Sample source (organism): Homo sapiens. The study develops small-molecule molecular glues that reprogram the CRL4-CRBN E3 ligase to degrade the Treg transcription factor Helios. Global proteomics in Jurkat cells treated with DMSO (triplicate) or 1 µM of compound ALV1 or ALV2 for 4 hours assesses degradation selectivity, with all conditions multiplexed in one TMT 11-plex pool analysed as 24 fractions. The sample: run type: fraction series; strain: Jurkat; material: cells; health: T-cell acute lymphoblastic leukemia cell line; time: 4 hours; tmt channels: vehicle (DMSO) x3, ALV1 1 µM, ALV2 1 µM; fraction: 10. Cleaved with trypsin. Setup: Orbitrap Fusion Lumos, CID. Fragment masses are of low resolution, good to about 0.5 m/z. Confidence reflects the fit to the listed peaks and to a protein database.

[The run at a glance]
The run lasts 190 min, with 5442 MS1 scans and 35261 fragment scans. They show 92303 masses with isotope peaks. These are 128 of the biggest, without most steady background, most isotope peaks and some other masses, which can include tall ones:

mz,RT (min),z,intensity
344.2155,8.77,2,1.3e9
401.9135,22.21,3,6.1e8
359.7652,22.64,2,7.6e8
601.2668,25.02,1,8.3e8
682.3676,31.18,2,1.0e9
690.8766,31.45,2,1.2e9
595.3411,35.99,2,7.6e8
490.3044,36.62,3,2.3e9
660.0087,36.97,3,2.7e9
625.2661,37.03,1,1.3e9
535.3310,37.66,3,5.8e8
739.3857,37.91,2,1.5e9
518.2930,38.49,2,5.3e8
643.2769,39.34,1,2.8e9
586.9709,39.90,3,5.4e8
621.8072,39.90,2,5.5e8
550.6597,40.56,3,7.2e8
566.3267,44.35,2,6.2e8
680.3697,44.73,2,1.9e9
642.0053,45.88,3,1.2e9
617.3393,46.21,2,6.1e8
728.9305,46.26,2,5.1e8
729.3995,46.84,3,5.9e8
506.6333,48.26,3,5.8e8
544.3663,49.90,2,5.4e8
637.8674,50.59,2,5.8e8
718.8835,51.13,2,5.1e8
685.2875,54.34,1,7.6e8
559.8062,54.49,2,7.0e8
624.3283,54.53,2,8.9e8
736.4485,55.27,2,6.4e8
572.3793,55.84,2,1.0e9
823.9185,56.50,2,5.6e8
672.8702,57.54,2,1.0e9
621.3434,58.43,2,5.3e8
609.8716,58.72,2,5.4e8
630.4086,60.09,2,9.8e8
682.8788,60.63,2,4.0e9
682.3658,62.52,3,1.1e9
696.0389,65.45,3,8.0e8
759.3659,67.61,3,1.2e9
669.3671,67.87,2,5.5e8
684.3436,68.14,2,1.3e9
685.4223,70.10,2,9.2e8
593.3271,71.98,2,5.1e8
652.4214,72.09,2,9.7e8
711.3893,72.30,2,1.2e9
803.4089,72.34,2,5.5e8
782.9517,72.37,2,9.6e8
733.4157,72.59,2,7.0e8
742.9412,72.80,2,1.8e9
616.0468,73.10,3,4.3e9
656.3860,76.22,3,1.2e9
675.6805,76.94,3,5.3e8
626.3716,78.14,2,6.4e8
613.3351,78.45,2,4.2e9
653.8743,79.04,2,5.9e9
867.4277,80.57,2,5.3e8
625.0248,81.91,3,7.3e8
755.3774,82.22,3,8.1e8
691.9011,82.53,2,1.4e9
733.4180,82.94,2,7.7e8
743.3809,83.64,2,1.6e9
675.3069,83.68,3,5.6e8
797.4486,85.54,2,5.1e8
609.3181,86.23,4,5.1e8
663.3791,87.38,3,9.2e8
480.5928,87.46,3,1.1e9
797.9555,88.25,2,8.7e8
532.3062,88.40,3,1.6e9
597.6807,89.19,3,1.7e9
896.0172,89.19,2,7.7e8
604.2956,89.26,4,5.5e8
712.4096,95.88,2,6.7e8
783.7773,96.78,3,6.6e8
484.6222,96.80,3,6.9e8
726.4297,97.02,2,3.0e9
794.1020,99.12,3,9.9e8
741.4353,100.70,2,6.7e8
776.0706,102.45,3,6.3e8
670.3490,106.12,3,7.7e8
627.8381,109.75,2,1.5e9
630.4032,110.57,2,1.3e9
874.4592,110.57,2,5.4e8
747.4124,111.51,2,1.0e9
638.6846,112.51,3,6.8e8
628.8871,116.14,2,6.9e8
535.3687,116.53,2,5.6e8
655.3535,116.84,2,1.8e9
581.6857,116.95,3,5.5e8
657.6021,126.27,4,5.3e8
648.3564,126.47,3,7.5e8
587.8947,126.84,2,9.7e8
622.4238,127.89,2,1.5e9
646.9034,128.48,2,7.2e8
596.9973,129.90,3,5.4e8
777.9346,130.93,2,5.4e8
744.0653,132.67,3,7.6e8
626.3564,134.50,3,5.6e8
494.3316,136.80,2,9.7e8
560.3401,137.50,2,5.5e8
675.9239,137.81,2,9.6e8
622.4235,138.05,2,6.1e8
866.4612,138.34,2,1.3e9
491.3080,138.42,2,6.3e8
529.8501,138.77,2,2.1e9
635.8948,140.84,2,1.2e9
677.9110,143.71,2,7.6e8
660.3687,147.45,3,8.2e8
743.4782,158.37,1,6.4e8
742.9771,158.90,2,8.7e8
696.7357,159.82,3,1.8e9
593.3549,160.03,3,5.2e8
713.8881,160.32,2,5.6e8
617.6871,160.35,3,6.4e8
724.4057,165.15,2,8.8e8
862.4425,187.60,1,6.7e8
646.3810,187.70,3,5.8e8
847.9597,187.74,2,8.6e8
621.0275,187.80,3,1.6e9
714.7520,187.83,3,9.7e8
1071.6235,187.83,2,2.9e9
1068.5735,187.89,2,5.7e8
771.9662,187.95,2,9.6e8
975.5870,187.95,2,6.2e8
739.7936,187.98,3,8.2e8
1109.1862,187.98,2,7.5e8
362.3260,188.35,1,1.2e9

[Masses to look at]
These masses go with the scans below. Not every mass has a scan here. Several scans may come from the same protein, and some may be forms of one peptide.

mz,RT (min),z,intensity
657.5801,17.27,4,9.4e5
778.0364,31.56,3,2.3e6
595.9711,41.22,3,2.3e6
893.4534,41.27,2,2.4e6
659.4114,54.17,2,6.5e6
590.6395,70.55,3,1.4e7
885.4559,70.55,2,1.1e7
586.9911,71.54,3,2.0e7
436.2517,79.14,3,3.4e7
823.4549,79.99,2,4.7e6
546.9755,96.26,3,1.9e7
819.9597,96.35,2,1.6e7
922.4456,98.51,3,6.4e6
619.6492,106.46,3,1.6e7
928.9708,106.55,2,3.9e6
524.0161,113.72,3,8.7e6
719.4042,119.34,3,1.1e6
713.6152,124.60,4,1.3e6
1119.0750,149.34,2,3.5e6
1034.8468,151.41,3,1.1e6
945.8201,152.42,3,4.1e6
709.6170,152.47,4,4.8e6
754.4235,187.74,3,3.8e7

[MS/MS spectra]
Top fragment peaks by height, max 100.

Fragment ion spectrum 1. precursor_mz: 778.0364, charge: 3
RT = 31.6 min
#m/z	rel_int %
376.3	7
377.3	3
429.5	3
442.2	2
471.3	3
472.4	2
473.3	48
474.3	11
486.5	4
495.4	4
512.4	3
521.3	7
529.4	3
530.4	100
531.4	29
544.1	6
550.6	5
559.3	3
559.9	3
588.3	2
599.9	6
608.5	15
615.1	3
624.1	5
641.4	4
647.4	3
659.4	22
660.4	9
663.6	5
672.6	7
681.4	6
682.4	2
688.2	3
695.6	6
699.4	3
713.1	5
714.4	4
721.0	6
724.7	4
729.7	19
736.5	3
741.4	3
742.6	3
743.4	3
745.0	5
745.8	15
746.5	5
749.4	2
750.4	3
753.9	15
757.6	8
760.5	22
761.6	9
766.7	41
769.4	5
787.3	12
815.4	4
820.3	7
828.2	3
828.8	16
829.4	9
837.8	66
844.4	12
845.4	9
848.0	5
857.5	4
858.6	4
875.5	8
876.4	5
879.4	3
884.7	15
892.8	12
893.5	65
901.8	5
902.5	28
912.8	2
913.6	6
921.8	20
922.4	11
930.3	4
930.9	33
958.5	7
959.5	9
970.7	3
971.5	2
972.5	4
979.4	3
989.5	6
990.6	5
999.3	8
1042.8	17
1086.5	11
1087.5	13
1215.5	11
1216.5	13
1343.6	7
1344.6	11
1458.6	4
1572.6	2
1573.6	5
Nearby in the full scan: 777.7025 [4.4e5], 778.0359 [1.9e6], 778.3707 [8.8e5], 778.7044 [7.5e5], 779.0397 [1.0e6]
What each peak is: 530.4 (y3), 837.8 (b11(2+)), 473.3 (y2), 531.4 (y3 iso1), 760.5 (y5), 659.4 (y4), 729.7 (b9(2+)), 608.5 (b7(2+)), 787.3 (b10(2+)), 844.4 (b4), 1086.5 (b6), 474.3 (y2 iso1), 1215.5 (b7), 761.6 (y5 iso1), 660.4 (y4 iso1), 875.5 (y6), 521.3 (b2), 376.3 (y1), 958.5 (b5), 1343.6 (b8), 989.5 (y7), 681.4 (b3), 876.4 (y6 iso1), 745.0 (y11(2+)), 857.5 (y6-18), 495.4 (y7(2+)), 512.4 (y3-18), 682.4 (b3 iso1), 1572.6 (b10)
Plausible peptides: {"[+229.1629]-YQC[+57.0215]YNQEQNDTEGPK[+229.1629]": 0.99}

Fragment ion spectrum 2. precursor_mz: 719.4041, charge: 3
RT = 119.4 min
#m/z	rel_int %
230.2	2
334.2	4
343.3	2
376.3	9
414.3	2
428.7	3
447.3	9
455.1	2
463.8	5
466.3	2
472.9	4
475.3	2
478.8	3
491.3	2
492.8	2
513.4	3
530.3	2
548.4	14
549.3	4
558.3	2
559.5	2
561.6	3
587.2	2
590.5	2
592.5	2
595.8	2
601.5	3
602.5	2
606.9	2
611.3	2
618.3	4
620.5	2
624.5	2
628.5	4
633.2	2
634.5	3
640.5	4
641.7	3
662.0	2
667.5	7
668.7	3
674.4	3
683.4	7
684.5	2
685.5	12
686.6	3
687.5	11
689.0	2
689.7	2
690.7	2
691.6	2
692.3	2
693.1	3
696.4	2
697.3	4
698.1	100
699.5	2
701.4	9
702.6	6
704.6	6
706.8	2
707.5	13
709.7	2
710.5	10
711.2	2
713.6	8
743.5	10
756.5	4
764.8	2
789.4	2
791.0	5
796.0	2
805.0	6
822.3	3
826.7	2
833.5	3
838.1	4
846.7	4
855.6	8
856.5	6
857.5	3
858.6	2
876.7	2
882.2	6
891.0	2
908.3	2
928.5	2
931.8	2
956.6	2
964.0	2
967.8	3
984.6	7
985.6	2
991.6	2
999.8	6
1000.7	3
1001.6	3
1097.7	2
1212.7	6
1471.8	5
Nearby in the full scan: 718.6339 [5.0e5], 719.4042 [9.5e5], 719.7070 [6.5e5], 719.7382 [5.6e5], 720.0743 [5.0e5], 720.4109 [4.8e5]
What each peak is: 548.4 (y3), 707.5 (y11(2+)), 685.5 (y4), 743.5 (b5), 447.3 (y2), 376.3 (y1), 855.6 (b14(2+)), 984.6 (b7), 667.5 (y4-18), 1212.7 (b9), 805.0 (b13(2+)), 1471.8 (b12), 628.5 (b4), 756.5 (y5), 686.6 (y4 iso1), 668.7 (y4-18 iso1), 513.4 (b3), 343.3 (y4(2+)), 606.9 (b9(2+)), 956.6 (a7), 1097.7 (b8), 985.6 (b7 iso1)
Plausible peptides: {"[+229.1629]-GILDDLQLDSTAHTAK[+229.1629]": 0.99}

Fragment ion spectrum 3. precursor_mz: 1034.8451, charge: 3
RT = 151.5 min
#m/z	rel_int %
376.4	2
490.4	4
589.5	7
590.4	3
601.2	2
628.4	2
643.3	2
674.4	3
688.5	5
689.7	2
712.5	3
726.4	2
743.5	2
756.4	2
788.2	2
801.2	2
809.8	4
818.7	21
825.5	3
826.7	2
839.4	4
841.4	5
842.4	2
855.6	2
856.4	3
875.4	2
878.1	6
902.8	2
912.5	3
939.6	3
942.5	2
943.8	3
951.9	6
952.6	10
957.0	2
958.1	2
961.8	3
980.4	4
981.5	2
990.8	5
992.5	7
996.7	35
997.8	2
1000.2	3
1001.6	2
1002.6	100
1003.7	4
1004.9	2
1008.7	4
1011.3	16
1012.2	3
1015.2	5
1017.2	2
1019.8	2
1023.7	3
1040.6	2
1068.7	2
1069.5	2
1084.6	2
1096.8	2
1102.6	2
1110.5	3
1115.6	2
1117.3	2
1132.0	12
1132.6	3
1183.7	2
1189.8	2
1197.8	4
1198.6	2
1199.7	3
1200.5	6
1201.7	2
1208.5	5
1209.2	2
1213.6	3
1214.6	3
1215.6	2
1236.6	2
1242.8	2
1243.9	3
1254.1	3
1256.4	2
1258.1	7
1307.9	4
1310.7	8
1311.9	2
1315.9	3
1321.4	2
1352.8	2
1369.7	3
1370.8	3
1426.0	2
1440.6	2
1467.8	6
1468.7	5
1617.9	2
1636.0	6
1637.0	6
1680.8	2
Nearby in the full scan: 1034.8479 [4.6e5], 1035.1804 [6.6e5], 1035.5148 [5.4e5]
What each peak is: 1002.6 (precursor-98(3+)), 818.7 (y12(2+)), 1132.0 (y18(2+)), 589.5 (y3), 1636.0 (y12), 1467.8 (b11), 1200.5 (b8), 1637.0 (y12 iso1), 1468.7 (b11 iso1), 841.4 (b5), 688.5 (y4), 1197.8 (y8), 490.4 (y2), 1369.7 (b11-98), 590.4 (y3 iso1), 912.5 (b6), 825.5 (y5), 1370.8 (b11-98 iso1), 939.6 (y6), 689.7 (y4 iso1), 842.4 (b5 iso1), 942.5 (b7-98), 743.5 (b5-98), 726.4 (b4), 1040.6 (b7), 376.4 (y1), 1198.6 (y8 iso1), 628.4 (b4-98)
Plausible peptides: {"[+229.1629]-SS[+79.9663]IEDAQC[+57.0215]PGLPDLIEENHVVNK[+229.1629]": 0.60, "[+229.1629]-S[+79.9663]SIEDAQC[+57.0215]PGLPDLIEENHVVNK[+229.1629]": 0.40}

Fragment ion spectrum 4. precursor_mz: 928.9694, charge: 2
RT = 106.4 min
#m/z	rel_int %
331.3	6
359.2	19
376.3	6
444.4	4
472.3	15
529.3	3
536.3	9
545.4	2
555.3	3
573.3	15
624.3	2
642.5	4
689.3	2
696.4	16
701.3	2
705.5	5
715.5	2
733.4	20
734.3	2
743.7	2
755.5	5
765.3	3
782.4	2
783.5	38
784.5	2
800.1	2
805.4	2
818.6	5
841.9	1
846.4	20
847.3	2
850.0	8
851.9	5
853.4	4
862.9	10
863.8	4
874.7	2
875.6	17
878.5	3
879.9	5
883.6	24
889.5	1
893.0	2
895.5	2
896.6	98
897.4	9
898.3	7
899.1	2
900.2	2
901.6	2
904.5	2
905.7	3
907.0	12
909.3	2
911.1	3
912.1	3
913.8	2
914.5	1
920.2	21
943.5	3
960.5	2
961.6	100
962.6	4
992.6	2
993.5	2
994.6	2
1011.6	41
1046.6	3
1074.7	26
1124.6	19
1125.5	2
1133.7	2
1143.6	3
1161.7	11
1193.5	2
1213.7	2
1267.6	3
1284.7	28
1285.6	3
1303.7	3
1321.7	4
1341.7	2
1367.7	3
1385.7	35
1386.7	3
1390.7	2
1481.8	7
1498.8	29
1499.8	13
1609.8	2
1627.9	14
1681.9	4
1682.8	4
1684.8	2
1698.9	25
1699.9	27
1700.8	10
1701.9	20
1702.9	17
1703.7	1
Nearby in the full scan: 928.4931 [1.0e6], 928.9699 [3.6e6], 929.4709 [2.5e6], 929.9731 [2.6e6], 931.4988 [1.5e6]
What each peak is: 961.6 (b6), 896.6 (y5), 1011.6 (y6), 783.5 (y4), 1385.7 (y9), 1498.8 (y10), 1284.7 (y8), 1074.7 (b7), 920.2 (precursor-18(2+)), 733.4 (b4), 846.4 (b5), 1124.6 (y7), 359.2 (b1), 696.4 (y3), 573.3 (b3), 472.3 (b2), 1499.8 (y10 iso1), 1161.7 (b8), 536.3 (y2), 897.4 (y5 iso1), 376.3 (y1), 331.3 (a1), 705.5 (a4), 818.6 (a5), 1321.7 (b9), 962.6 (b6 iso1), 444.4 (a2), 878.5 (y5-18), 1267.6 (y8-17), 765.3 (y4-18), 1367.7 (y9-18), 1143.6 (b8-18), 1046.6 (a7), 1386.7 (y9 iso1), 943.5 (b6-18), 1303.7 (b9-18), 1285.6 (y8 iso1), 555.3 (b3-18), 715.5 (b4-18), 847.3 (b5 iso1), 734.3 (b4 iso1), 545.4 (a3), 784.5 (y4 iso1), 1125.5 (y7 iso1)
Plausible peptides: {"[+229.1629]-ELTC[+57.0215]LDLSC[+57.0215]C[+57.0215]K[+229.1629]": 0.99}

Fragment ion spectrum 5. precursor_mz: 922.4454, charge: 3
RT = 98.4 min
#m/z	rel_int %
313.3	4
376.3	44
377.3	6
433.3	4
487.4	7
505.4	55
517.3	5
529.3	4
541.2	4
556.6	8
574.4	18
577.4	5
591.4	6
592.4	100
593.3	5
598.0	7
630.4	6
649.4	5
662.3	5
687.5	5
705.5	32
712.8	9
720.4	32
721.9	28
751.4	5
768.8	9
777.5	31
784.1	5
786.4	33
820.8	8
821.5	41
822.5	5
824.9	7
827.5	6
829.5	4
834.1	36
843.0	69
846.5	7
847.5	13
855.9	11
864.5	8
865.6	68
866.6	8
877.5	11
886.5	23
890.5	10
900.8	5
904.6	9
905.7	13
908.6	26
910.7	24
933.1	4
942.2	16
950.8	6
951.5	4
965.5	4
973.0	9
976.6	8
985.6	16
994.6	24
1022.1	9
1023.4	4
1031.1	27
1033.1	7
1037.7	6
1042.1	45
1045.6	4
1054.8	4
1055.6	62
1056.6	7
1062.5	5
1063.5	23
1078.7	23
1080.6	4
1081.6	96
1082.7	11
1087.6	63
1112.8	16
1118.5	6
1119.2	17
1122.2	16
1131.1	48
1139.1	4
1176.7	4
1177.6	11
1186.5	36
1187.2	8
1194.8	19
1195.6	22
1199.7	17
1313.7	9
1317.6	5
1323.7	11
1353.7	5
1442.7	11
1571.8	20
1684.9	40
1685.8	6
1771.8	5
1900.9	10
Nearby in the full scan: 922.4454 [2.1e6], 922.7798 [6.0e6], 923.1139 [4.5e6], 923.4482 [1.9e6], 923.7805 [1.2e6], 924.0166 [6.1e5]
What each peak is: 592.4 (y3 or b4), 1081.6 (y7), 843.0 (b15(2+)), 865.6 (y5), 1087.6 (y18(2+) or b19(2+)), 1055.6 (b9), 505.4 (y2 or b3), 1131.1 (y19(2+) or b20(2+)), 376.3 (y1 or a2), 821.5 (b7), 1684.9 (b15), 834.1 (b15-18(2+)), 1186.5 (b21-18(2+)), 786.4 (b14(2+)), 720.4 (b6), 705.5 (y4), 777.5 (b14-18(2+)), 721.9 (b13(2+)), 1031.1 (b18(2+)), 908.6 (b8), 994.6 (y6), 1063.5 (y7-18), 886.5 (b16(2+)), 1078.7 (b19-18(2+) or y18-18(2+)), 1195.6 (b21(2+)), 1571.8 (b14), 1194.8 (y8), 574.4 (y3-18 or b4-18), 1199.7 (b11), 1122.2 (b20-18(2+) or y19-18(2+)), 942.2 (b17-18(2+)), 1112.8 (b10), 1323.7 (y9), 1442.7 (b13), 1177.6 (y8-17), 855.9 (y13(2+)), 1082.7 (y7 iso1), 877.5 (b16-18(2+)), 1900.9 (b17), 890.5 (b8-18), 1313.7 (b12), 973.0 (y15(2+)), 1022.1 (b18-18(2+)), 976.6 (y6-18), 866.6 (y5 iso1), 1056.6 (b9 iso1), 598.0 (y8(2+)), 1685.8 (b15 iso1), 591.4 (b11-18(2+)), 1037.7 (b9-18), 827.5 (y12(2+)), 687.5 (y4-18), 1771.8 (b16), 649.4 (b5), 822.5 (b7 iso1), 784.1 (y11(2+)), 662.3 (y9(2+)), 1176.7 (y8-18), 433.3 (y5(2+))
Plausible peptides: {"[+229.1629]-SSTSGATSFGSNEEISEC[+57.0215]LSEK[+229.1629]": 0.99}

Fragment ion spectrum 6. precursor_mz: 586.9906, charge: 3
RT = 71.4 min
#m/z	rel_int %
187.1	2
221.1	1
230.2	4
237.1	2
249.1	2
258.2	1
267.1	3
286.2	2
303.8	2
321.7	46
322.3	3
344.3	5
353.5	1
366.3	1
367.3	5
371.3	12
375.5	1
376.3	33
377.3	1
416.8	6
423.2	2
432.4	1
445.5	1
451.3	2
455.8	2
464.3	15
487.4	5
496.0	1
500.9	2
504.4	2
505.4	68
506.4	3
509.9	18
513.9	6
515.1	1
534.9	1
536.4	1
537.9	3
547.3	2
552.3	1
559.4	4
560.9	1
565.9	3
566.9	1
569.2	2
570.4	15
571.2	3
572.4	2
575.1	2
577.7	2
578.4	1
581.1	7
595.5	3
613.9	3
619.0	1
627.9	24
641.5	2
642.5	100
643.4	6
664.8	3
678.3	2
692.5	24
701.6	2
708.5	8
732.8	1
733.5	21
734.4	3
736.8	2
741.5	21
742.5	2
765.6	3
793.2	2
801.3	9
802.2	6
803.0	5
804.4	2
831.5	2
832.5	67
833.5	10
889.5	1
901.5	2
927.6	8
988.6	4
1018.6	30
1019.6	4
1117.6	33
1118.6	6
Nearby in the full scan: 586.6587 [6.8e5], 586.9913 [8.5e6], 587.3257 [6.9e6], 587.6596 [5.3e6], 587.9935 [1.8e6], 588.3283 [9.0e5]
What each peak is: 642.5 (y3), 505.4 (y2), 832.5 (b5), 321.7 (y3(2+)), 1117.6 (b7), 376.3 (y1), 1018.6 (b6), 627.9 (b8(2+)), 692.5 (b9(2+)), 741.5 (y4), 733.5 (b4), 509.9 (b6(2+)), 570.4 (b3), 464.3 (y5(2+)), 371.3 (y4(2+)), 833.5 (b5 iso1), 708.5 (y9(2+)), 927.6 (y5), 1118.6 (b7 iso1), 513.9 (y6(2+)), 643.4 (y3 iso1), 416.8 (b5(2+)), 487.4 (y2-18), 344.3 (b1), 559.4 (b7(2+)), 1019.6 (b6 iso1), 506.4 (y2 iso1), 734.4 (b4 iso1), 571.2 (b3 iso1), 595.5 (y7(2+)), 500.9 (b6-18(2+)), 742.5 (y4 iso1), 377.3 (y1 iso1)
Plausible peptides: {"[+229.1629]-NPEYVWVHEK[+229.1629]": 0.99}

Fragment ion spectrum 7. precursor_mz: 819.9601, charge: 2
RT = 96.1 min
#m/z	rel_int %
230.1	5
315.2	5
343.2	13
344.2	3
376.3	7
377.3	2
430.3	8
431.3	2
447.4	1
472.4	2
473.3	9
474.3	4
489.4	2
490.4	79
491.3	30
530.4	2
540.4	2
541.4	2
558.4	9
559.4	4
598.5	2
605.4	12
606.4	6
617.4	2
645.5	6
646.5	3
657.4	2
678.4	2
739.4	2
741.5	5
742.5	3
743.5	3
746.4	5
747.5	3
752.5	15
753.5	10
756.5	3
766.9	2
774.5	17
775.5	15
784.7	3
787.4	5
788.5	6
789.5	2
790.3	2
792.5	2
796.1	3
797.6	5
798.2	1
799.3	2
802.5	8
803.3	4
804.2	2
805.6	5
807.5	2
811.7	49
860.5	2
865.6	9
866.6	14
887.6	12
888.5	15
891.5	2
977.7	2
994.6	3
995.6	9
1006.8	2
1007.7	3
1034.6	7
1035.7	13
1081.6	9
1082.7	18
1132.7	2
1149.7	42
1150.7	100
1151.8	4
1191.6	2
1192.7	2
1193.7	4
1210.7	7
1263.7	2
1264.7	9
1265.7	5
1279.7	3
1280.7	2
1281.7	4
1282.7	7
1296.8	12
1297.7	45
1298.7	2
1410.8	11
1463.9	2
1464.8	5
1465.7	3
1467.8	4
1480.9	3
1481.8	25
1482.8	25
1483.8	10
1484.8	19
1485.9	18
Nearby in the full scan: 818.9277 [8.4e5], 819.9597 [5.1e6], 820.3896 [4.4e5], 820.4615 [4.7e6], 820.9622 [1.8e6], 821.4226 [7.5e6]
What each peak is: 490.4 (y2), 1149.7 (b8), 491.3 (y2 iso1), 774.5 (b5), 752.5 (y4), 343.2 (b1), 887.6 (b6), 605.4 (y3), 1296.8 (y9), 558.4 (b3), 473.3 (y2-17), 865.6 (y5), 1081.6 (y7), 430.3 (b2), 376.3 (y1), 1034.6 (b7), 606.4 (y3 iso1), 645.5 (b4), 315.2 (a1), 559.4 (b3 iso1), 1279.7 (y9-17), 756.5 (b5-18), 646.5 (b4 iso1), 994.6 (y6), 540.4 (b3-18), 1192.7 (y8-17), 1263.7 (b9), 530.4 (a3), 431.3 (b2 iso1), 1280.7 (y9-17 iso1), 377.3 (y1 iso1)
Plausible peptides: {"[+229.1629]-ISQSELFDNK[+229.1629]": 0.99}

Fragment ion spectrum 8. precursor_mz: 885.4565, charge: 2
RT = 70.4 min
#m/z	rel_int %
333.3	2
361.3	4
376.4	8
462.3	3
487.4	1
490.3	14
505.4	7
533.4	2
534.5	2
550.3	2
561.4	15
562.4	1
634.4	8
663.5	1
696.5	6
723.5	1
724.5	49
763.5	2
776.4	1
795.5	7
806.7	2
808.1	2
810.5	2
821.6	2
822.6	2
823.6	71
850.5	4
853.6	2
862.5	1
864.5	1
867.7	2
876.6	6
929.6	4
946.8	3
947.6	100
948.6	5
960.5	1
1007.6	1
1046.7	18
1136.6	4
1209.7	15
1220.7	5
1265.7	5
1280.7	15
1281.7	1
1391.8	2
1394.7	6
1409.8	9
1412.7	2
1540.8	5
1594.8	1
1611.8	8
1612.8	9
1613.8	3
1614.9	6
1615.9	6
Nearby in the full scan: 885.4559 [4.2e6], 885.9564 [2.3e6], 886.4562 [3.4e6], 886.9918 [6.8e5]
What each peak is: 947.6 (y6), 823.6 (b5), 724.5 (b4), 1046.7 (y7), 561.4 (b3), 1209.7 (y8), 1280.7 (y9), 490.3 (b2), 1409.8 (y10), 634.4 (y3), 376.4 (y1), 505.4 (y2), 795.5 (a5), 1394.7 (b10), 696.5 (a4), 876.6 (precursor-18(2+)), 948.6 (y6 iso1), 1265.7 (b9), 361.3 (b1), 1136.6 (b8), 850.5 (y5), 929.6 (y6-18), 462.3 (a2), 763.5 (y4), 533.4 (a3), 333.3 (a1), 1391.8 (y10-18), 1007.6 (b7), 1281.7 (y9 iso1), 562.4 (b3 iso1)
Plausible peptides: {"[+229.1629]-MEAYVPSEEEK[+229.1629]": 0.99}

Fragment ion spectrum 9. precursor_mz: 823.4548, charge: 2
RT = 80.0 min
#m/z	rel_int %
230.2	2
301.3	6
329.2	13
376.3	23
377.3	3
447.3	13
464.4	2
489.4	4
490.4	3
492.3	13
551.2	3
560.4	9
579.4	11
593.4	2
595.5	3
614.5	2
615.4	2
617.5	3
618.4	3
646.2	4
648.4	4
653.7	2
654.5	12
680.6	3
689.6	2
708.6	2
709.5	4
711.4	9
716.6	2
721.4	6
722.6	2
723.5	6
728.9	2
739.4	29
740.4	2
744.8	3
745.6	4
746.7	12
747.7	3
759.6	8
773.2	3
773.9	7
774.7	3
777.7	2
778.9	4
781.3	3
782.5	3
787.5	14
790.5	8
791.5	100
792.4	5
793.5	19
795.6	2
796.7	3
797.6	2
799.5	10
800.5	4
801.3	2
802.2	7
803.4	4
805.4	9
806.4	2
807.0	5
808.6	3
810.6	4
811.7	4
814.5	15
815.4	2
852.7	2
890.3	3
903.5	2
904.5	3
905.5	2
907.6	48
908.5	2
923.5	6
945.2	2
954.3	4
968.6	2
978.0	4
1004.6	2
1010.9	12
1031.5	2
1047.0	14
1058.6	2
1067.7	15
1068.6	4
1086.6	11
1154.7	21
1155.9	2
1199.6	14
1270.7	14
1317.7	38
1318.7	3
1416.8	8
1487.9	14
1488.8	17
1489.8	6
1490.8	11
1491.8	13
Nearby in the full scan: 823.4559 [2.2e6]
What each peak is: 907.6 (y6), 1317.7 (y9), 739.4 (b4), 376.3 (y1), 1154.7 (y8), 793.5 (y5-17), 814.5 (precursor-18(2+)), 1067.7 (y7), 1199.6 (b8), 1270.7 (b9), 492.3 (b2), 329.2 (b1), 447.3 (y2), 1086.6 (b7), 579.4 (b3), 560.4 (y3), 711.4 (a4), 723.5 (y4), 721.4 (b4-18), 923.5 (b6), 301.3 (a1), 810.6 (y5), 1318.7 (y9 iso1), 377.3 (y1 iso1), 740.4 (b4 iso1), 1058.6 (a7), 464.4 (a2), 908.5 (y6 iso1), 1155.9 (y8 iso1)
Plausible peptides: {"[+229.1629]-VYSC[+57.0215]PSYIAK[+229.1629]": 0.99}

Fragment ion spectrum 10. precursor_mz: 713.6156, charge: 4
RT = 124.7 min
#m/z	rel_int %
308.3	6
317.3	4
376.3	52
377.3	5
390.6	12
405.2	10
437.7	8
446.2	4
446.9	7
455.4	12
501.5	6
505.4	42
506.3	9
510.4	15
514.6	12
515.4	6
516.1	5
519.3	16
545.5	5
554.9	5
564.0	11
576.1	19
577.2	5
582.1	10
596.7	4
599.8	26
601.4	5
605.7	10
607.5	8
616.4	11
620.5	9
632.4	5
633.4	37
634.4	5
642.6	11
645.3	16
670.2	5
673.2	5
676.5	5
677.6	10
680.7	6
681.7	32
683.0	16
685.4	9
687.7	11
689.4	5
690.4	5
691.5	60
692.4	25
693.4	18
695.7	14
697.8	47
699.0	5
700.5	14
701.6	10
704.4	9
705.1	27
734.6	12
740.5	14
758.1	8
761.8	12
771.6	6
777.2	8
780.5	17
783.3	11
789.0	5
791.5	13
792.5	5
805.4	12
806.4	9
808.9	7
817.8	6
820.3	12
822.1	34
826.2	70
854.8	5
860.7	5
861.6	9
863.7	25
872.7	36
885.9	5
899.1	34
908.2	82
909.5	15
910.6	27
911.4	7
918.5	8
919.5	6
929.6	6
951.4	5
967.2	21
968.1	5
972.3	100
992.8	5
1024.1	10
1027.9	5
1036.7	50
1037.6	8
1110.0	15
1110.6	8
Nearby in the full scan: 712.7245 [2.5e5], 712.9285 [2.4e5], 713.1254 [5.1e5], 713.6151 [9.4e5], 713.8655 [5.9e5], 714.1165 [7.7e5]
What each peak is: 972.3 (b15(2+)), 908.2 (b14(2+)), 691.5 (b10-18(2+)), 376.3 (y1), 1036.7 (b16(2+)), 505.4 (y2), 633.4 (y3), 872.7 (b13(2+)), 899.1 (b14-18(2+)), 822.1 (b12(2+)), 863.7 (y12(2+) or b13-18(2+)), 780.5 (y4), 519.3 (y6(2+)), 1110.0 (b17(2+)), 909.5 (y5), 700.5 (b10(2+)), 791.5 (b5), 514.6 (b7(2+)), 455.4 (y5(2+)), 616.4 (y3-17), 564.0 (b8(2+)), 506.3 (y2 iso1), 620.5 (b9(2+)), 758.1 (b11(2+)), 676.5 (b4), 634.4 (y3 iso1), 377.3 (y1 iso1), 792.5 (b5 iso1)
Plausible peptides: {"[+229.1629]-LLGYDVHVLC[+57.0215]DQTAQEM[+15.9949]QEK[+229.1629]": 0.99}

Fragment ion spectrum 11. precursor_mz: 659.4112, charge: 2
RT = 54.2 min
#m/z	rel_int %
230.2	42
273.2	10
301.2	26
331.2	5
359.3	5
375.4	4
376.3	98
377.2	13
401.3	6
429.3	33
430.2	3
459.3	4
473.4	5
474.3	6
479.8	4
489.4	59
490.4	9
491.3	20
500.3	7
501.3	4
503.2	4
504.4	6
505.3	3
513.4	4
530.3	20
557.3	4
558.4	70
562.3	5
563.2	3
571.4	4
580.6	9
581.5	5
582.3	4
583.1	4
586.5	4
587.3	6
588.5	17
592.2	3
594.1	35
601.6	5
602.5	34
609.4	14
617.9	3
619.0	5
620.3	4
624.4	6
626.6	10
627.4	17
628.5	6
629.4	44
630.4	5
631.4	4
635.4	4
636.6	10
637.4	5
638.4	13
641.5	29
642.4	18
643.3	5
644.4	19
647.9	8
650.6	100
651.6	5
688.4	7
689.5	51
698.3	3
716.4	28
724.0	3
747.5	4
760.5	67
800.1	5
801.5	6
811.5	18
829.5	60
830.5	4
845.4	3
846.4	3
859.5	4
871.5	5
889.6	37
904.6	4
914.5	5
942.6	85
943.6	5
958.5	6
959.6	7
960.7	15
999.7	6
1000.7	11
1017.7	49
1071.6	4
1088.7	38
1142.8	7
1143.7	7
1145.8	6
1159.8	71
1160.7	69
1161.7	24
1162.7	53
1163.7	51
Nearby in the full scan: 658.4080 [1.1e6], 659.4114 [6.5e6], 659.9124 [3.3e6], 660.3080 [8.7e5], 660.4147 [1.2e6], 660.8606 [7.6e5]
What each peak is: 650.6 (precursor-18(2+)), 376.3 (y1), 942.6 (b7), 558.4 (b3), 760.5 (y5), 829.5 (b6), 489.4 (y2), 689.5 (y4), 1017.7 (y7), 629.4 (b4), 889.6 (y6), 602.5 (y3), 429.3 (b2), 716.4 (b5), 301.2 (b1), 530.3 (a3), 811.5 (b6-18), 377.2 (y1 iso1), 1000.7 (y7-17), 273.2 (a1), 490.4 (y2 iso1), 688.4 (a5), 401.3 (a2), 801.5 (a6), 999.7 (y7-18), 871.5 (y6-18), 359.3 (y1-17), 943.6 (b7 iso1), 630.4 (b4 iso1), 830.5 (b6 iso1), 430.2 (b2 iso1), 698.3 (b5-18)
Plausible peptides: {"[+229.1629]-AQEASLIK[+229.1629]": 0.99}

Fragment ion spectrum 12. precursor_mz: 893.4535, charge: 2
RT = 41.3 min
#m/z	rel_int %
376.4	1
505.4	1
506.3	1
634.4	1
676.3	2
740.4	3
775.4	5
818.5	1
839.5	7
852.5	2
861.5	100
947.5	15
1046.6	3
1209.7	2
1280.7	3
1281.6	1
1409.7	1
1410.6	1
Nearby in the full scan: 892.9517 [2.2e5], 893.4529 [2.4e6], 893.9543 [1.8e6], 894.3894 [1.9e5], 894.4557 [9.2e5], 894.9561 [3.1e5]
Against scan 8, the neutral mass is about 15.99 Da heavier. Recurring here: scan 8's y1, y2, y3, y6, y7, y8 and y9. Moved by the same mass: that scan's b4 to 740.4, b5 to 839.5, b9 to 1281.6, b10 to 1410.6.
What each peak is: 947.5 (y6), 839.5 (b5), 1046.6 (y7), 740.4 (b4), 1280.7 (y9), 1209.7 (y8), 634.4 (y3), 376.4 (y1), 505.4 (y2), 1410.6 (b10), 1281.6 (b9)
Plausible peptides: {"[+229.1629]-M[+15.9949]EAYVPSEEEK[+229.1629]": 0.99}

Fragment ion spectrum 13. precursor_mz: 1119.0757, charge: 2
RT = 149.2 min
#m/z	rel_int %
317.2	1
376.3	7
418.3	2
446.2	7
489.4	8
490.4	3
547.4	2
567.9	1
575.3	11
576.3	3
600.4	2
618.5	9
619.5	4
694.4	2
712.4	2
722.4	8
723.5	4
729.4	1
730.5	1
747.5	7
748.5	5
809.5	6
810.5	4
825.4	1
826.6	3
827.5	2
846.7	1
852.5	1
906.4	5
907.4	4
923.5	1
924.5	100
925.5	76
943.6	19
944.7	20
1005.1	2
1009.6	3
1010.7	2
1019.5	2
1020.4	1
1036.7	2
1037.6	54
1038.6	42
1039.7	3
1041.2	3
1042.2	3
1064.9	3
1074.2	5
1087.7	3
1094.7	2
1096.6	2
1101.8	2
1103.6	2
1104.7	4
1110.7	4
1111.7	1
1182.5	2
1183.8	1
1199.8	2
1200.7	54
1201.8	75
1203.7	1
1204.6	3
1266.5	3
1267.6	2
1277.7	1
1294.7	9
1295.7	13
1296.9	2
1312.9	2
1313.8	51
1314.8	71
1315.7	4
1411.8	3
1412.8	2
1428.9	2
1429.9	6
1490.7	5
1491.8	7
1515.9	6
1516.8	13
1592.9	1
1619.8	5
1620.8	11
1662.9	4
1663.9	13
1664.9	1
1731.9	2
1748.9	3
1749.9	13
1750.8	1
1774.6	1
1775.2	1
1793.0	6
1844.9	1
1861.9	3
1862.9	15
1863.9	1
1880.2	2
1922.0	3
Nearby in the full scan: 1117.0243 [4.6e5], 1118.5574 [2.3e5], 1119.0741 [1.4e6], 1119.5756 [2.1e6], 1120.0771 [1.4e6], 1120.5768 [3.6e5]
What each peak is: 924.5 (b6), 925.5 (b6 iso1), 1200.7 (y8), 1037.6 (b7), 1313.8 (y9), 1038.6 (b7 iso1), 943.6 (y6), 1295.7 (y9-18), 575.3 (b3), 618.5 (y3), 1294.7 (b9), 489.4 (y2), 722.4 (b4), 376.3 (y1), 446.2 (b2), 747.5 (y4), 1515.9 (y11), 809.5 (b5), 906.4 (b6-18), 1619.8 (b12), 1490.7 (b11), 723.5 (b4 iso1), 619.5 (y3 iso1), 1662.9 (y12), 1861.9 (b14), 1748.9 (b13), 1411.8 (y10-17), 490.4 (y2 iso1), 1009.6 (a7), 576.3 (b3 iso1), 600.4 (y3-18), 1103.6 (y7), 1019.5 (b7-18), 694.4 (a4), 418.3 (a2), 547.4 (a3), 1412.8 (y10-17 iso1), 1020.4 (b7-18 iso1)
Plausible peptides: {"[+229.1629]-SEEFSDLPC[+57.0215]PVEEIK[+229.1629]": 0.99}

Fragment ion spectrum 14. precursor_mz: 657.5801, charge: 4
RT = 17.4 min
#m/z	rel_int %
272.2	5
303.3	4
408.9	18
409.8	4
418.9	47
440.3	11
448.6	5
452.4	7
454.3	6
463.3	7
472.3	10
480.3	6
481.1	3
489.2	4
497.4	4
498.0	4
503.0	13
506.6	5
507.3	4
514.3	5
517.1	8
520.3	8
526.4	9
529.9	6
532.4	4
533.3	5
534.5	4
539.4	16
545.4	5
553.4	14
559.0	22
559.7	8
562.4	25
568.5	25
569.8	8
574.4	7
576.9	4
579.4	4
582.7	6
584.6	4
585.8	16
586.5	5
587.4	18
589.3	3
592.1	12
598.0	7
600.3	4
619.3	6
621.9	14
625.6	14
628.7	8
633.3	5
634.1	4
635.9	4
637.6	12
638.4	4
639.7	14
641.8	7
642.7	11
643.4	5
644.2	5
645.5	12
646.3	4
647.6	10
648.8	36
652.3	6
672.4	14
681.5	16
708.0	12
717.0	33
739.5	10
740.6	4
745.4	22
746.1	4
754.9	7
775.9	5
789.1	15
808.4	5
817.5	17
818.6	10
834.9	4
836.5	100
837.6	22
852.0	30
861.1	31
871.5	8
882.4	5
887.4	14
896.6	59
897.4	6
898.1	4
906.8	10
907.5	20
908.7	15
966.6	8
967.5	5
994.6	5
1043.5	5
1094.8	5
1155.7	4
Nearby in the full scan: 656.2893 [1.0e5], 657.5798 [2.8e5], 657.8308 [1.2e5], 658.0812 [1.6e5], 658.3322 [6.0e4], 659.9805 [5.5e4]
What each peak is: 836.5 (y7), 896.6 (b16(2+)), 418.9 (y7(2+)), 717.0 (b11(2+)), 861.1 (b15(2+)), 852.0 (b15-18(2+)), 745.4 (b12(2+)), 837.6 (y7 iso1), 907.5 (y8), 587.4 (b8(2+)), 817.5 (b14(2+)), 681.5 (b10(2+)), 908.7 (y8 iso1), 789.1 (b13(2+)), 887.4 (b16-18(2+)), 553.4 (y4), 708.0 (b11-18(2+)), 440.3 (y3), 739.5 (y6), 472.3 (a2), 526.4 (y10(2+)), 569.8 (y11(2+)), 652.3 (y5), 994.6 (y9), 740.6 (y6 iso1), 303.3 (y2)
Plausible peptides: {"[+229.1629]-RNENSEVDTSAGSGSAPSVLHQR": 0.99}

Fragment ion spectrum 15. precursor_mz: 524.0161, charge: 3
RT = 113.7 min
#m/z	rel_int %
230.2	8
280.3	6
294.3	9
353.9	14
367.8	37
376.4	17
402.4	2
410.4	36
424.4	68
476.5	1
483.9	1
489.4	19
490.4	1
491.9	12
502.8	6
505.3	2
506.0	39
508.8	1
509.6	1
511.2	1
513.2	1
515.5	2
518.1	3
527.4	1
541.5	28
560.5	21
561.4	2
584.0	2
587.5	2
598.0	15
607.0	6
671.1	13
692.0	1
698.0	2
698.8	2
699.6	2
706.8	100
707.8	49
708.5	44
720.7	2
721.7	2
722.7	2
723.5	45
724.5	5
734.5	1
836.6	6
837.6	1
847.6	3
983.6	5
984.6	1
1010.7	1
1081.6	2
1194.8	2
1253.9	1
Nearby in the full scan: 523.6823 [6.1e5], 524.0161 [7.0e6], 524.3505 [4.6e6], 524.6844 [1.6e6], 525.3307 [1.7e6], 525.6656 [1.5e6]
What each peak is: 424.4 (b3(2+)), 723.5 (y4), 506.0 (b4(2+)), 367.8 (b2(2+)), 541.5 (b5(2+)), 560.5 (y3), 489.4 (y2), 376.4 (y1), 598.0 (b6(2+)), 294.3 (b1(2+)), 836.6 (y5), 983.6 (y6), 724.5 (y4 iso1), 518.1 (precursor-18(3+)), 847.6 (b3), 587.5 (b1), 1081.6 (b5), 1194.8 (b6), 561.4 (y3 iso1), 490.4 (y2 iso1), 1010.7 (b4), 984.6 (y6 iso1), 734.5 (b2), 837.6 (y5 iso1)
Plausible peptides: {"[+229.1629]-K[+229.1629]FIYALK[+229.1629]": 0.99}

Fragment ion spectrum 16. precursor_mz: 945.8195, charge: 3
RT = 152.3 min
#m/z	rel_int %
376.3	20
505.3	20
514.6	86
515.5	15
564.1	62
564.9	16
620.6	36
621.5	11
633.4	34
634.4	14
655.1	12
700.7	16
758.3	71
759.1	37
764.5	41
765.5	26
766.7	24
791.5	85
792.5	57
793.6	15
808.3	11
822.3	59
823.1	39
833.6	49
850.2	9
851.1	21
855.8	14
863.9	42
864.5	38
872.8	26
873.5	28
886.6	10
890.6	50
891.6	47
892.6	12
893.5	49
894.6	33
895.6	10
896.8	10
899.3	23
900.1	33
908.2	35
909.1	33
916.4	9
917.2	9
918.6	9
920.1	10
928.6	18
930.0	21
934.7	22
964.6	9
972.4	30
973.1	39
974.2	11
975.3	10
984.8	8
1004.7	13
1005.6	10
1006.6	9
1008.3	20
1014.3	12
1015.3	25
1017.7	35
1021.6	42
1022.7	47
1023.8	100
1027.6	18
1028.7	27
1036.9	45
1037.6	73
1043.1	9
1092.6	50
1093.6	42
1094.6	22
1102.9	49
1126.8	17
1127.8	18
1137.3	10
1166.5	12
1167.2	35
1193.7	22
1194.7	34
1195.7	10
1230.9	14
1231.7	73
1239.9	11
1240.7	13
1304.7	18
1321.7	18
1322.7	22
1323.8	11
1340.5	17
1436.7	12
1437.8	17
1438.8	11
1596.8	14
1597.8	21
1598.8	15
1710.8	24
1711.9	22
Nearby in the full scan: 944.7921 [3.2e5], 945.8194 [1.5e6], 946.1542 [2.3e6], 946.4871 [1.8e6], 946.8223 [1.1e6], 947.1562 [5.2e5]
Compared with scan 10, this peptide measures about 16.00 Da lighter. Recurring here: scan 10's b12(2+), b13(2+), b14(2+), b15(2+), b16(2+), y1, y2 and y3. Moved by the same mass: scan 10's y4 to 764.5, y5 to 893.5.
What each peak is: 514.6 (b7(2+)), 791.5 (b5), 758.3 (b11(2+)), 564.1 (b8(2+)), 822.3 (b12(2+)), 890.6 (b6), 1092.6 (y7), 893.5 (y5), 1036.9 (b16(2+)), 1093.6 (y7 iso1), 1021.6 (y6), 764.5 (y4), 620.6 (b9(2+)), 908.2 (b14(2+)), 633.4 (y3), 894.6 (y5 iso1), 972.4 (b15(2+)), 872.8 (b13(2+)), 765.5 (y4 iso1), 1193.7 (y8), 376.3 (y1), 505.3 (y2), 1027.6 (b7), 1304.7 (y9-17), 1321.7 (y9), 1126.8 (b8), 700.7 (b10(2+)), 1230.9 (b19(2+)), 1596.8 (y11), 634.4 (y3 iso1), 855.8 (y12(2+)), 1436.7 (y10), 1239.9 (b9)
Plausible peptides: {"[+229.1629]-LLGYDVHVLC[+57.0215]DQTAQEMQEK[+229.1629]": 0.99}

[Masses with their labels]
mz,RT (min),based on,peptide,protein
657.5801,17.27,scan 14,[+229.1629]-RNENSEVDTSAGSGSAPSVLHQR,BOD1L1
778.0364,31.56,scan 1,[+229.1629]-YQC[+57.0215]YNQEQNDTEGPK[+229.1629],CEP350
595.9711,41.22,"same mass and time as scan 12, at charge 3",[+229.1629]-M[+15.9949]EAYVPSEEEK[+229.1629],BOD1L1
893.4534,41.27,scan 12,[+229.1629]-M[+15.9949]EAYVPSEEEK[+229.1629],BOD1L1
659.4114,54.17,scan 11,[+229.1629]-AQEASLIK[+229.1629],CEP350
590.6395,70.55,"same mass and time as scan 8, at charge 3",[+229.1629]-MEAYVPSEEEK[+229.1629],BOD1L1
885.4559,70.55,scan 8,[+229.1629]-MEAYVPSEEEK[+229.1629],BOD1L1
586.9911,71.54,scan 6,[+229.1629]-NPEYVWVHEK[+229.1629],DDX10
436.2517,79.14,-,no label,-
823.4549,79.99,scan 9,[+229.1629]-VYSC[+57.0215]PSYIAK[+229.1629],HEATR1
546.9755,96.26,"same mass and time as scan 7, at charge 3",[+229.1629]-ISQSELFDNK[+229.1629],DLGAP5
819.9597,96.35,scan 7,[+229.1629]-ISQSELFDNK[+229.1629],DLGAP5
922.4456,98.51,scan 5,[+229.1629]-SSTSGATSFGSNEEISEC[+57.0215]LSEK[+229.1629],CEP350
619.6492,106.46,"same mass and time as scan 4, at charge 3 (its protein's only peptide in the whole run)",[+229.1629]-ELTC[+57.0215]LDLSC[+57.0215]C[+57.0215]K[+229.1629],LRRC42 (rests on one peptide)
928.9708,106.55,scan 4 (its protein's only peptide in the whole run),[+229.1629]-ELTC[+57.0215]LDLSC[+57.0215]C[+57.0215]K[+229.1629],LRRC42 (rests on one peptide)
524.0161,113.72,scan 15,[+229.1629]-K[+229.1629]FIYALK[+229.1629],HEATR1
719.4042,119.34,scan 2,[+229.1629]-GILDDLQLDSTAHTAK[+229.1629],CEP350
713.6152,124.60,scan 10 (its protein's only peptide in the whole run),[+229.1629]-LLGYDVHVLC[+57.0215]DQTAQEM[+15.9949]QEK[+229.1629],CASP2 (rests on one peptide)
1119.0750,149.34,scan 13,[+229.1629]-SEEFSDLPC[+57.0215]PVEEIK[+229.1629],BOD1L1
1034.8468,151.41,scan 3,[+229.1629]-SS[+79.9663]IEDAQC[+57.0215]PGLPDLIEENHVVNK[+229.1629] (site uncertain),DLGAP5
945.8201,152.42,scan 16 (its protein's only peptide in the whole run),[+229.1629]-LLGYDVHVLC[+57.0215]DQTAQEMQEK[+229.1629],CASP2 (rests on one peptide)
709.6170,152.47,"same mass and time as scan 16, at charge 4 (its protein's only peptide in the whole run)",[+229.1629]-LLGYDVHVLC[+57.0215]DQTAQEMQEK[+229.1629],CASP2 (rests on one peptide)
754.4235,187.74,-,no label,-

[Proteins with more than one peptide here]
- Scans 1, 2, 5 and 11: 4 peptides of Centrosome-associated protein 350 (CEP350, Q5VT06). These scans cover residues 530-545, 2085-2092, 2421-2442 and 2588-2602 of its 3117 residues.
- Scans 3 and 7: 2 peptides of Disks large-associated protein 5 (DLGAP5, Q15398). These scans cover residues 689-711 and 786-795 of its 846 residues.
- Scans 8, 12, 13 and 14: 3 peptides of Biorientation of chromosomes in cell division protein 1-like 1 (BOD1L1, Q8NFC6). These scans cover residues 277-291, 1476-1498 and 2672-2682 of its 3051 residues.
- Scans 9 and 15: 2 peptides of HEAT repeat-containing protein 1 (HEATR1, Q9H583). These scans cover residues 795-801 and 1007-1016 of its 2144 residues.